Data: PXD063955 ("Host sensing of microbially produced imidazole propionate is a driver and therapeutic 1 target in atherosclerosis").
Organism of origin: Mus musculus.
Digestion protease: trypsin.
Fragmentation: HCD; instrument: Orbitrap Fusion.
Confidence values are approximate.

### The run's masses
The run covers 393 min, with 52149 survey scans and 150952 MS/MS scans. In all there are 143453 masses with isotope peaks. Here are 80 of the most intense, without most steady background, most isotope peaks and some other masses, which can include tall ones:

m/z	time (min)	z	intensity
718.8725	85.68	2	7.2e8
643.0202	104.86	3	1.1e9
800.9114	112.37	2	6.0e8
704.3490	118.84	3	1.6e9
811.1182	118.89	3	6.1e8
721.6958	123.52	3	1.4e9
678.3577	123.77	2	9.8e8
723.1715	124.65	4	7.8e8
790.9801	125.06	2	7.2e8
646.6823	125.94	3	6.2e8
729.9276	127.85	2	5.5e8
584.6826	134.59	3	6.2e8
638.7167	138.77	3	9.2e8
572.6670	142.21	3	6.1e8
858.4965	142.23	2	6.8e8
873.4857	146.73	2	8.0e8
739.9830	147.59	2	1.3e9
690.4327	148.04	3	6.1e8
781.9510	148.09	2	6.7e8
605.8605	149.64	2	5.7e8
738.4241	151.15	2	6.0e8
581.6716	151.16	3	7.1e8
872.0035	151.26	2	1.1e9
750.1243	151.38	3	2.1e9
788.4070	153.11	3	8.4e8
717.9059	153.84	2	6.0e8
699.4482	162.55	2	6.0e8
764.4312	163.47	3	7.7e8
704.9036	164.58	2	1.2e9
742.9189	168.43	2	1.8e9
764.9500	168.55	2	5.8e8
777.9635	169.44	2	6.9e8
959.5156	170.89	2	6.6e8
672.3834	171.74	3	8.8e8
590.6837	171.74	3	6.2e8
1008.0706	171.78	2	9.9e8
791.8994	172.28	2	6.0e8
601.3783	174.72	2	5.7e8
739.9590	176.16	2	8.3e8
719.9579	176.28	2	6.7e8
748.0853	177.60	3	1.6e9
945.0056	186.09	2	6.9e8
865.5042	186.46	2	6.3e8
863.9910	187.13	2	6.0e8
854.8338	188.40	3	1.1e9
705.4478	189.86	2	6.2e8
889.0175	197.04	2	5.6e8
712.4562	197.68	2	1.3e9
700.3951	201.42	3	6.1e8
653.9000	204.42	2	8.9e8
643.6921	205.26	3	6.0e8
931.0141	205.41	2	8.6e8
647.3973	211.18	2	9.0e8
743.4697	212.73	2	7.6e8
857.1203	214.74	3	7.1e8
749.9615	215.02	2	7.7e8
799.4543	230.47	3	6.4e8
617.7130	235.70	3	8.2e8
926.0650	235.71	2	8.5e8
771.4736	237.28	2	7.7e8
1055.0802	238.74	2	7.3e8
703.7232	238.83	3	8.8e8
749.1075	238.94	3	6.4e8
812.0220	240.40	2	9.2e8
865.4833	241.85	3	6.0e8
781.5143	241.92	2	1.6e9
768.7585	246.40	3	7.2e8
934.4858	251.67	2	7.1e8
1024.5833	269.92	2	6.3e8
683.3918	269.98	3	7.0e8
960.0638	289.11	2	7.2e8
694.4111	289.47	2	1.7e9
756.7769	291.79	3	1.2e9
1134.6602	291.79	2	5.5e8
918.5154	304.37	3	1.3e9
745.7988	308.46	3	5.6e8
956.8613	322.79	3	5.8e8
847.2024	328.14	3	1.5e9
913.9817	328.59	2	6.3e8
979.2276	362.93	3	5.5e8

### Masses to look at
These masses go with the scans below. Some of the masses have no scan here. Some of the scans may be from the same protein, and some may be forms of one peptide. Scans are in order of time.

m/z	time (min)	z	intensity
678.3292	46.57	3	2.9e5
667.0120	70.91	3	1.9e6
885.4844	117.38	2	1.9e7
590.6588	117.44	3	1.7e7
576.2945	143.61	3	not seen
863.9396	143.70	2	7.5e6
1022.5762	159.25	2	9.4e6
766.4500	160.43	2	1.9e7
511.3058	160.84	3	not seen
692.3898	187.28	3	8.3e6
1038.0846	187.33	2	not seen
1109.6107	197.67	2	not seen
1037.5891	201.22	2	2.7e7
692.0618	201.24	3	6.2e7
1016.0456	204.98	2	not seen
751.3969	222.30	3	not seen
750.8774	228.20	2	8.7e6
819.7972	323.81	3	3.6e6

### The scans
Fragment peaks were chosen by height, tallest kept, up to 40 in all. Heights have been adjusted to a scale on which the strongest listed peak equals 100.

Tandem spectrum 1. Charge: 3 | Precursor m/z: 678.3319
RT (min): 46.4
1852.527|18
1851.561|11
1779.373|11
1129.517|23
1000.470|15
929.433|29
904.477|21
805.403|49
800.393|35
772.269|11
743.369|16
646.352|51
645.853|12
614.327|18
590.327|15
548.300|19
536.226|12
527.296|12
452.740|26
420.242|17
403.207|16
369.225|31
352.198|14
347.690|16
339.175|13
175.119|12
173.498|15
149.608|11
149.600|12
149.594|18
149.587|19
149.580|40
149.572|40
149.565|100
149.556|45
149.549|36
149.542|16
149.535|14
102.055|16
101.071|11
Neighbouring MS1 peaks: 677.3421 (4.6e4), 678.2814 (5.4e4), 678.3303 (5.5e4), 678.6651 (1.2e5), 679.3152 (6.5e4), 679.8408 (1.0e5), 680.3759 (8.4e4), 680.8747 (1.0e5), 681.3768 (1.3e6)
Assigned peaks: 175.119 y1 +R | 369.225 y3 +PP | 527.296 y5 +SA | 614.327 y6 +S | 743.369 y7 +E | 800.393 y8 +G | 929.433 y9 +E | 1000.470 y10 +A | 1129.517 y11 +E | 420.242 b1 +(+304.21)-D | 548.300 b2 +Q | 805.403 b4 +EQ | 904.477 b5 +V | 352.198 y3-NH3 | 101.071 imm Q | 102.055 imm E
Hits:
1. (+304.21)-DQEQVEAEGESSAPPR [99%]

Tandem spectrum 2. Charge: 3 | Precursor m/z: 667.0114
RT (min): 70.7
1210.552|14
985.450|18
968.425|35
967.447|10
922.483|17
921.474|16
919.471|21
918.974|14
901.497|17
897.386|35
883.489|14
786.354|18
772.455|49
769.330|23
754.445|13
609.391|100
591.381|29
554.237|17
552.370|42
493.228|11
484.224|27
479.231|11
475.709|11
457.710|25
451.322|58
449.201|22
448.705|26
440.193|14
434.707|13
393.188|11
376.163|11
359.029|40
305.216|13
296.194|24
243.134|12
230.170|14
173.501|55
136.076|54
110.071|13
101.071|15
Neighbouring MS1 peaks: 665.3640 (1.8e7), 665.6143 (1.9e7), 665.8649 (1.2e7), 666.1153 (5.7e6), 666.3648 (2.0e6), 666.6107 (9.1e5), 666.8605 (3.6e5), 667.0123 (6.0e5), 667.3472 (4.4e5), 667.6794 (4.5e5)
Assigned peaks: 451.322 y1 +K(+304.21) | 552.370 y2 +T | 609.391 y3 +G | 772.455 y4 +Y | 901.497 y5 +E | 786.354 b7 | 457.710 b8(2+) +Q | 985.450 b9 +A | 493.228 b9(2+) | 591.381 y3-H2O | 296.194 y3-H2O(2+) | 754.445 y4-H2O | 883.489 y5-H2O | 554.237 b5-NH3 | 769.330 b7-NH3 | 897.386 b8-NH3 | 448.705 b8-H2O(2+) | 449.201 b8-NH3(2+) | 967.447 b9-H2O | 968.425 b9-NH3 | 484.224 b9-H2O(2+) | 1210.552 b11-NH3 | 101.071 a1 | 243.134 int(LE) | 110.071 imm H | 136.076 imm Y | 305.216 tag ion
Hits:
1. QGTFHSQQALEYGTK(+304.21) [99%]

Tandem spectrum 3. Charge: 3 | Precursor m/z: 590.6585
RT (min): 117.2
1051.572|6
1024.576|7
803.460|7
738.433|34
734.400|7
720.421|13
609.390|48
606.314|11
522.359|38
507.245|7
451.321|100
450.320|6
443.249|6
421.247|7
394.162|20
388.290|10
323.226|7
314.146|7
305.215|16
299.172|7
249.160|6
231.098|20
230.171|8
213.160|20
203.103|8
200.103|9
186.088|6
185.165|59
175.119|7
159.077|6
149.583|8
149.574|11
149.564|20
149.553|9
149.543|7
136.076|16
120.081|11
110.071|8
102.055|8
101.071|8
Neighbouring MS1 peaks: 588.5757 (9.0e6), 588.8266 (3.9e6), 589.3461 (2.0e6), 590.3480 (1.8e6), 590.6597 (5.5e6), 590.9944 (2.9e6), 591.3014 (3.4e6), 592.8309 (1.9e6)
Assigned peaks: 451.321 y1 +K(+304.21) | 522.359 y2 +A | 609.390 y3 +S | 738.433 y4 +E | 1051.572 y7 +NAQ | 213.160 b2 +VI | 443.249 b4 +TE | 606.314 b5 +Y | 720.421 y4-H2O | 185.165 a2 | 159.077 int(SA) | 186.088 int(NA) | 200.103 int(AQ) | 203.103 int(TE-CO) | 231.098 int(TE) | 299.172 int(LNA) | 314.146 int(NAQ) | 394.162 int(TEY) | 507.245 int(ITEY) | 101.071 imm Q | 102.055 imm E | 136.076 imm Y | 305.215 tag ion
Hits:
1. VITEYLNAQESAK(+304.21) [99%]

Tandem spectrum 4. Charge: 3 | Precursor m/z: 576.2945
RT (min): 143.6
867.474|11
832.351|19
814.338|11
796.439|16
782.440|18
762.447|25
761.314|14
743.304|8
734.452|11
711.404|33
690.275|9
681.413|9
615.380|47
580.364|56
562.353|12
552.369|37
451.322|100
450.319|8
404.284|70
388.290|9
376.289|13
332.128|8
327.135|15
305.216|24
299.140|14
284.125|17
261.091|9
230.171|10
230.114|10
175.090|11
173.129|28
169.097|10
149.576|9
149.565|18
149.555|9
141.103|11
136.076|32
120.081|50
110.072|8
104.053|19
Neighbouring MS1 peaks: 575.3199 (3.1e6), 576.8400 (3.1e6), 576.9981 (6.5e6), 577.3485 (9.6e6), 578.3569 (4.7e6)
Assigned peaks: 451.322 y1 +K(+304.21) | 580.364 y2 +E | 711.404 y3 +M | 782.440 y4 +A | 230.114 b2 +TQ | 690.275 b6 | 761.314 b7 +A | 832.351 b8 +A | 562.353 y2-H2O | 743.304 b7-H2O | 814.338 b8-H2O | 332.128 int(EAM) | 104.053 imm M | 305.216 tag ion
Hits:
1. TQEAMEAALAMEK(+304.21) [99%]

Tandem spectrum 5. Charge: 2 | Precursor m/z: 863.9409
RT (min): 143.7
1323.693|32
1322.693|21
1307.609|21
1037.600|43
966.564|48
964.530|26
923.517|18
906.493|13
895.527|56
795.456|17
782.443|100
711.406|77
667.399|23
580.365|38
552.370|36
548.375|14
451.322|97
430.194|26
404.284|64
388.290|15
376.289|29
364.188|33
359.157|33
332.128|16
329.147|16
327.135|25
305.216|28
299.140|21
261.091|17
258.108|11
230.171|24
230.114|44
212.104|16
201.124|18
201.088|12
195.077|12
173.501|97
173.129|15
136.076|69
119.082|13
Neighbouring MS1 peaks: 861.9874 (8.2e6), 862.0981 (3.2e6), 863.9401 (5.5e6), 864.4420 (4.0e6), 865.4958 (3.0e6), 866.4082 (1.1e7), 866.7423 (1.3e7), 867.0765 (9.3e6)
Same neutral mass as scan 4, at another charge and at about the same time. Recurring here: that scan's b2, y1, y2, y3 and y4.
Assigned peaks: 451.322 y1 +K(+304.21) | 580.365 y2 +E | 711.406 y3 +M | 782.443 y4 +A | 895.527 y5 +L | 966.564 y6 +A | 1037.600 y7 +A | 230.114 b2 +TQ | 359.157 b3 +E | 430.194 b4 +A | 212.104 b2-H2O | 201.088 int(EA) | 258.108 int(QE) | 261.091 int(ME) | 329.147 int(QEA) | 332.128 int(EAM) | 305.216 tag ion
Hits:
1. TQEAMEAALAMEK(+304.21) [99%]

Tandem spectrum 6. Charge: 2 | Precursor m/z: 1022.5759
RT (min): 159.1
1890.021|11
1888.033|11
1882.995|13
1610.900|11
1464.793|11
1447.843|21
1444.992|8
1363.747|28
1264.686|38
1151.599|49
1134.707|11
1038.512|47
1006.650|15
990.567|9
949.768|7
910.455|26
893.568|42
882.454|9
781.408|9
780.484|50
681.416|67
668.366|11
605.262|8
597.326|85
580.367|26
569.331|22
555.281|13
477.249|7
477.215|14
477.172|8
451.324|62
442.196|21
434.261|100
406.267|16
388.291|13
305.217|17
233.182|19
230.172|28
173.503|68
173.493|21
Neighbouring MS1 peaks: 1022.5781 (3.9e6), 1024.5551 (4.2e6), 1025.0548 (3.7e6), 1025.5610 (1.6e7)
Assigned peaks: 451.324 y1 +K(+304.21) | 580.367 y2 +E | 681.416 y3 +T | 780.484 y4 +V | 893.568 y5 +I | 1006.650 y6 +I | 1134.707 y7 +Q | 1447.843 y10 +PSE | 1610.900 y11 +Y | 434.261 b1 +(+304.21)-E | 597.326 b2 +Y | 781.408 b4 +PS | 910.455 b5 +E | 1038.512 b6 +Q | 1151.599 b7 +I | 1264.686 b8 +I | 1363.747 b9 +V | 1464.793 b10 +T | 406.267 a1 | 569.331 a2 | 882.454 a5 | 442.196 int(PSEQ) | 555.281 int(PSEQI) | 668.366 int(PSEQII) | 305.217 tag ion
Hits:
1. (+304.21)-EYPSEQIIVTEK(+304.21) [99%]

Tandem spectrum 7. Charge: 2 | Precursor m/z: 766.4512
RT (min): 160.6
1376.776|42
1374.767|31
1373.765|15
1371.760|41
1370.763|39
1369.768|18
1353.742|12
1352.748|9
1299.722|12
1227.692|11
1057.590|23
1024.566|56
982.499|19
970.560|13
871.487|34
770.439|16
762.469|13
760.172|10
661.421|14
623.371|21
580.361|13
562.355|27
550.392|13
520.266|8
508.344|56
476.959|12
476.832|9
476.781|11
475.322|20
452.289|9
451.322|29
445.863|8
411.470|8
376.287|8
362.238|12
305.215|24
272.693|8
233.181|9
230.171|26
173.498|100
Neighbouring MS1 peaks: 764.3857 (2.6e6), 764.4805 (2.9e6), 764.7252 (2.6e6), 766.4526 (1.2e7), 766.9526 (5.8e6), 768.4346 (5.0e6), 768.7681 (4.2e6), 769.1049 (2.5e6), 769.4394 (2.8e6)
Assigned peaks: 451.322 y1 +K(+304.21) | 508.344 y2 +G | 623.371 y3 +D | 770.439 y4 +F | 871.487 y5 +T | 970.560 y6 +V | 1057.590 y7 +S | 362.238 b1 +(+304.21)-G | 475.322 b2 +L | 562.355 b3 +S | 661.421 b4 +V | 762.469 b5 +T | 1024.566 b7 +FD | 476.781 y6-H2O(2+) | 305.215 tag ion
Hits:
1. (+304.21)-GLSVTFDGK(+304.21) [99%]

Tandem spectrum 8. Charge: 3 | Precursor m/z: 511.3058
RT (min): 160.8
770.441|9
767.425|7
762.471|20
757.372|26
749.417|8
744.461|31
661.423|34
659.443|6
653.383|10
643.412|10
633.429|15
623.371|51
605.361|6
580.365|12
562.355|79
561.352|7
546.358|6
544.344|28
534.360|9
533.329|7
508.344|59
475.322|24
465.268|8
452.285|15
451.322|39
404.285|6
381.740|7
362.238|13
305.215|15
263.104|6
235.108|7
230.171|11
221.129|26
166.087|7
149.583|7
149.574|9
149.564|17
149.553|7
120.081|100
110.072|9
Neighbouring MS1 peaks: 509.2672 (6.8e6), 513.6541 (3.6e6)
Same neutral mass as scan 7, at another charge and at about the same time. The peaks in common include scan 7's b2, b3, b4, b5, y1, y2, y3 and y4.
Assigned peaks: 451.322 y1 +K(+304.21) | 508.344 y2 +G | 623.371 y3 +D | 770.441 y4 +F | 362.238 b1 +(+304.21)-G | 475.322 b2 +L | 562.355 b3 +S | 661.423 b4 +V | 762.471 b5 +T | 605.361 y3-H2O | 544.344 b3-H2O | 643.412 b4-H2O | 744.461 b5-H2O | 534.360 a3 | 633.429 a4 | 235.108 int(FD-CO) | 263.104 int(FD) | 120.081 imm F | 305.215 tag ion
Hits:
1. (+304.21)-GLSVTFDGK(+304.21) [99%]

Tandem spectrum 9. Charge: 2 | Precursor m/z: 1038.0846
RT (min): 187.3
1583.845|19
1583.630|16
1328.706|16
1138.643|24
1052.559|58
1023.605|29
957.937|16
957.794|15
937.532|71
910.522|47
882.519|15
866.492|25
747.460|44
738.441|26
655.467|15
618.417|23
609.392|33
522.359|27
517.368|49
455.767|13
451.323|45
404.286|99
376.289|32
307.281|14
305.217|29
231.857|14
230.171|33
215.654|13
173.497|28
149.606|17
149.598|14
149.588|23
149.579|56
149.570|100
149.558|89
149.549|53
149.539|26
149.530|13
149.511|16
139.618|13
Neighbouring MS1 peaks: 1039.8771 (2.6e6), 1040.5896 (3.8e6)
Compared with scan 3, the neutral mass is about 305.20 Da heavier. The peaks in common include scan 3's y1, y2, y3 and y4.
Assigned peaks: 451.323 y1 +K(+304.21) | 522.359 y2 +A | 609.392 y3 +S | 738.441 y4 +E | 866.492 y5 +Q | 937.532 y6 +A | 1052.559 y7 +N(+0.98) | 1328.706 y9 +YL | 404.286 b1 +(+304.21)-V | 517.368 b2 +I | 618.417 b3 +T | 747.460 b4 +E | 910.522 b5 +Y | 1023.605 b6 +L | 1138.643 b7 +N(+0.98) | 376.289 a1 | 305.217 tag ion
Hits:
1. (+304.21)-VITEYLN(+0.98)AQESAK(+304.21) [99%]

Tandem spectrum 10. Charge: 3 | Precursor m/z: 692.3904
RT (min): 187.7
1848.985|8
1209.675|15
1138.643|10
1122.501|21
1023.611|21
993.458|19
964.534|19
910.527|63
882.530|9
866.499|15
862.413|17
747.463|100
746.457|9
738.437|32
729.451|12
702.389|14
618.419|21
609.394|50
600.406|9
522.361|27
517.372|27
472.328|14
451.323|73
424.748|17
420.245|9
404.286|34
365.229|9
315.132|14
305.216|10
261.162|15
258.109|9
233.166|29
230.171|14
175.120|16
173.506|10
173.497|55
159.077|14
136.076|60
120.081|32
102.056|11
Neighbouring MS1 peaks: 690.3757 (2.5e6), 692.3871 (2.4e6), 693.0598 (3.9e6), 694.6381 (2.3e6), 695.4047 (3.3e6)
The same neutral mass as scan 9, at another charge and at about the same time. Shared peaks include that scan's b5, b6, b7, y1, y2, y3, y4 and y5.
Assigned peaks: 451.323 y1 +K(+304.21) | 522.361 y2 +A | 609.394 y3 +S | 738.437 y4 +E | 866.499 y5 +Q | 404.286 b1 +(+304.21)-V | 517.372 b2 +I | 618.419 b3 +T | 747.463 b4 +E | 910.527 b5 +Y | 1023.611 b6 +L | 1138.643 b7 +N(+0.98) | 1209.675 b8 +A | 424.748 y5-H2O(2+) | 600.406 b3-H2O | 729.451 b4-H2O | 882.530 a5 | 159.077 int(SA) | 258.109 int(QE) | 315.132 int(N(+0.98)AQ) | 102.056 imm E | 136.076 imm Y | 305.216 tag ion
Hits:
1. (+304.21)-VITEYLN(+0.98)AQESAK(+304.21) [99%]

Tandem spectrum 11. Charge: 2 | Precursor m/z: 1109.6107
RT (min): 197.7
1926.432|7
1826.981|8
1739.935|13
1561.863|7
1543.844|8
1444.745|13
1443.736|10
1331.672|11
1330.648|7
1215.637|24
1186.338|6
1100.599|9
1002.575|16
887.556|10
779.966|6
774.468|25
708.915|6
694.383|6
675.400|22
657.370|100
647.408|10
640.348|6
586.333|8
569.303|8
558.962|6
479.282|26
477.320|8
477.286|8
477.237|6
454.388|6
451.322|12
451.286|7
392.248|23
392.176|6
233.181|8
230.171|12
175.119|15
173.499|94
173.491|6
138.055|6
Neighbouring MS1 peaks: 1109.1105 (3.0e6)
Assigned peaks: nothing assigned
Hits: unidentified

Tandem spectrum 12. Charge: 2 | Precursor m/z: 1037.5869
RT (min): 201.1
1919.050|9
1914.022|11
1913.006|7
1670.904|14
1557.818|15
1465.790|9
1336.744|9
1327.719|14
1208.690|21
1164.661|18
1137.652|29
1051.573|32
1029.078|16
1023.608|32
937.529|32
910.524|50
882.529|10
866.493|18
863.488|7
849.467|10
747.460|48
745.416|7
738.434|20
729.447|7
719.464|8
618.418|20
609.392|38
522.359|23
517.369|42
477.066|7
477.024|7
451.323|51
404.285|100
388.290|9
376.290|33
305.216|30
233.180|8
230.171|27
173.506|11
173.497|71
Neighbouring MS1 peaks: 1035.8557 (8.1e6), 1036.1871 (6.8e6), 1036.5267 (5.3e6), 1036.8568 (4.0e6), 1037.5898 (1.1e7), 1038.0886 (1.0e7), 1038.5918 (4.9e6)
Compared with scan 3, this peptide measures about 304.21 Da heavier. Recurring here: scan 3's y1, y2, y3, y4 and y7. Moved by the same mass: that scan's b2 to 517.369, b4 to 747.460, b5 to 910.524.
Assigned peaks: 451.323 y1 +K(+304.21) | 522.359 y2 +A | 609.392 y3 +S | 738.434 y4 +E | 866.493 y5 +Q | 937.529 y6 +A | 1051.573 y7 +N | 1164.661 y8 +L | 1327.719 y9 +Y | 1557.818 y11 +TE | 1670.904 y12 +I | 404.285 b1 +(+304.21)-V | 517.369 b2 +I | 618.418 b3 +T | 747.460 b4 +E | 910.524 b5 +Y | 1023.608 b6 +L | 1137.652 b7 +N | 1208.690 b8 +A | 1336.744 b9 +Q | 1465.790 b10 +E | 849.467 y5-NH3 | 729.447 b4-H2O | 376.290 a1 | 719.464 a4 | 882.529 a5 | 1029.078 p-NH3(2+) | 305.216 tag ion
Hits:
1. (+304.21)-VITEYLNAQESAK(+304.21) [99%]

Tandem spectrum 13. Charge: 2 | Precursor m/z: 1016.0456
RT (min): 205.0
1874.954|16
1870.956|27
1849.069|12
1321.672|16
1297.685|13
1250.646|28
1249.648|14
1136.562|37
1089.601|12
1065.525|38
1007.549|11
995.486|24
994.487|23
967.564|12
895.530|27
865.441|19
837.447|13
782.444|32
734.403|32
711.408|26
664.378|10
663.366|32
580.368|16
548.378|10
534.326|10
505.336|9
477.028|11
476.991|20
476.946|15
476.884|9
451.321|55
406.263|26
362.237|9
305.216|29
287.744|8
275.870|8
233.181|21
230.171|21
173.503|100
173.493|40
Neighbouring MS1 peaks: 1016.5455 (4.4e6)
Compared with scan 5, this peptide measures about 304.21 Da heavier. The peaks in common include that scan's y1, y2, y3, y4 and y5. Moved by the same mass: that scan's b2 to 534.326, b3 to 663.366, b4 to 734.403.
Assigned peaks: 451.321 y1 +K(+304.21) | 580.368 y2 +E | 711.408 y3 +M | 782.444 y4 +A | 895.530 y5 +L | 1297.685 y9 | 406.263 b1 +(+304.21)-T | 534.326 b2 +Q | 663.366 b3 +E | 734.403 b4 +A | 865.441 b5 +M | 994.487 b6 +E | 1065.525 b7 +A | 1136.562 b8 +A | 1249.648 b9 +L | 837.447 a5 | 305.216 tag ion | 995.486 b6 13C
Hits:
1. (+304.21)-TQEAMEAALAMEK(+304.21) [99%]

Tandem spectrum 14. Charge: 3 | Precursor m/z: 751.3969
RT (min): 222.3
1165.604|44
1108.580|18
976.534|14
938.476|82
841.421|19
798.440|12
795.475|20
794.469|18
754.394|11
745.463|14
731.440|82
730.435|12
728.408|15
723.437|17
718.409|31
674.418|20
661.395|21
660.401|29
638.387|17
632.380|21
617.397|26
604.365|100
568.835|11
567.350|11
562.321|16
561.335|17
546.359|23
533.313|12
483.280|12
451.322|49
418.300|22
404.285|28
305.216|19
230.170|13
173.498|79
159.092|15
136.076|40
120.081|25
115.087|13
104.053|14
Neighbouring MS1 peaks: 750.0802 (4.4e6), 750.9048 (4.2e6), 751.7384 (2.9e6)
Assigned peaks: 754.394 y6 | 841.421 y7 +S | 938.476 y8 +P | 1108.580 y10 +GL | 1165.604 y11 +G | 546.359 b2 +(+304.21)-QL | 617.397 b3 +A | 674.418 b4 +G | 731.440 b5 +G | 120.081 imm F | 136.076 imm Y | 305.216 tag ion
Hits:
1. (+304.21)-QLAGGPC(+57.02)VGGLPSYATFPR [95%]

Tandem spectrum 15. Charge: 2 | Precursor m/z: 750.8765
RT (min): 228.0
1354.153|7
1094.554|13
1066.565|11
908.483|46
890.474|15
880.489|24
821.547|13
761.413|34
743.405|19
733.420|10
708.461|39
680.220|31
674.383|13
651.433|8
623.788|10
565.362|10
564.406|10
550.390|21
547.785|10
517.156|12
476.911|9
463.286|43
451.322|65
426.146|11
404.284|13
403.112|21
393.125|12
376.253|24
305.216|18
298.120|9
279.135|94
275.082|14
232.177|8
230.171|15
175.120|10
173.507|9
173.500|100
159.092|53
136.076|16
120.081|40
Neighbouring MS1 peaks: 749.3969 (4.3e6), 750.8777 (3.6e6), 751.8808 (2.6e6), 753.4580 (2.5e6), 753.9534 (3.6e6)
Assigned peaks: 279.135 y2 +PY | 376.253 b1 +(+304.21)-A | 463.286 b2 +S | 674.383 b4 +PN | 761.413 b5 +S | 908.483 b6 +F | 1094.554 b7 +W | 743.405 b5-H2O | 890.474 b6-H2O | 733.420 a5 | 880.489 a6 | 1066.565 a7 | 120.081 imm F | 136.076 imm Y | 159.092 imm W | 305.216 tag ion
Hits:
1. (+304.21)-ASPNSFWQPY [99%]

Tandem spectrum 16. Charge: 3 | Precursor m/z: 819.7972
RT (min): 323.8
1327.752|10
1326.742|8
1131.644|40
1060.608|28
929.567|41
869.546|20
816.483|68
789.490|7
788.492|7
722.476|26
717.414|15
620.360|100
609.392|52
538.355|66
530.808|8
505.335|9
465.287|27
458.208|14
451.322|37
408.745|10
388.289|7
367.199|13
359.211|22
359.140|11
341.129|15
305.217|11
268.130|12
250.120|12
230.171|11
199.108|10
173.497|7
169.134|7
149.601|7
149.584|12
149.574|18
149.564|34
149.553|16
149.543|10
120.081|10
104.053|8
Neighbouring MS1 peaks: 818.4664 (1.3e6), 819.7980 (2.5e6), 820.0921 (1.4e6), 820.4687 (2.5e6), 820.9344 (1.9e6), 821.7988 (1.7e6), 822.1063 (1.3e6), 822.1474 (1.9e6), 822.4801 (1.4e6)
Assigned peaks: 451.322 y1 +K(+304.21) | 538.355 y2 +S | 609.392 y3 +A | 722.476 y4 +L | 869.546 y5 +F | 1326.742 y9 | 505.335 b2 +(+304.21)-SI | 620.360 b3 +D | 717.414 b4 +P | 816.483 b5 +V | 929.567 b6 +L | 1060.608 b7 +M | 1131.644 b8 +A | 788.492 a5 | 199.108 int(PT) | 341.129 int(PTC(+57.02)-H2O) | 359.140 int(PTC(+57.02)) | 458.208 int(PTC(+57.02)V) | 104.053 imm M | 120.081 imm F | 305.217 tag ion | 789.490 a5 13C | 1327.752 y9 13C
Hits:
1. (+304.21)-SIDPVLMAPTC(+57.02)VFLASK(+304.21) [99%]

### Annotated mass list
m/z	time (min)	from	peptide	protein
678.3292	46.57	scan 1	(+304.21)-DQEQVEAEGESSAPPR	Dda1
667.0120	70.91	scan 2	QGTFHSQQALEYGTK(+304.21)	Suclg1
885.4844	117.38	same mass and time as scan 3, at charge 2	VITEYLNAQESAK(+304.21)	Snd1
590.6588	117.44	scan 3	VITEYLNAQESAK(+304.21)	Snd1
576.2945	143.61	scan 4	TQEAMEAALAMEK(+304.21)	Ftl1
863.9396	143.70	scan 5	TQEAMEAALAMEK(+304.21)	Ftl1
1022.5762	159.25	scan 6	(+304.21)-EYPSEQIIVTEK(+304.21)	Dda1
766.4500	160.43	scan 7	(+304.21)-GLSVTFDGK(+304.21)	Setd3
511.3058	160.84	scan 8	(+304.21)-GLSVTFDGK(+304.21)	Setd3
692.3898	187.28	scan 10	(+304.21)-VITEYLN(+0.98)AQESAK(+304.21)	Snd1
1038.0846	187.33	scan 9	(+304.21)-VITEYLN(+0.98)AQESAK(+304.21)	Snd1
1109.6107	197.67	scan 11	no label	-
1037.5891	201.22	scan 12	(+304.21)-VITEYLNAQESAK(+304.21)	Snd1
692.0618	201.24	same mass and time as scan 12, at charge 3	(+304.21)-VITEYLNAQESAK(+304.21)	Snd1
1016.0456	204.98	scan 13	(+304.21)-TQEAMEAALAMEK(+304.21)	Ftl1
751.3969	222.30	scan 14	(+304.21)-QLAGGPC(+57.02)VGGLPSYATFPR	Otud7b
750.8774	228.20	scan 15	(+304.21)-ASPNSFWQPY	Setd3
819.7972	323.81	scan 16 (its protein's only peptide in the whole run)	(+304.21)-SIDPVLMAPTC(+57.02)VFLASK(+304.21)	Ccnc (rests on one peptide)

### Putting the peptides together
- Scans 1 and 6: 2 peptides of DET1- and DDB1-associated protein 1 (Dda1, Q9D9Z5). These scans cover residues 40-51 and 73-88 of its 102 residues.
- Scans 7, 8 and 15: 2 peptides of Actin-histidine N-methyltransferase (Setd3, Q91WC0). These scans cover residues 66-74 and 166-175 of its 594 residues.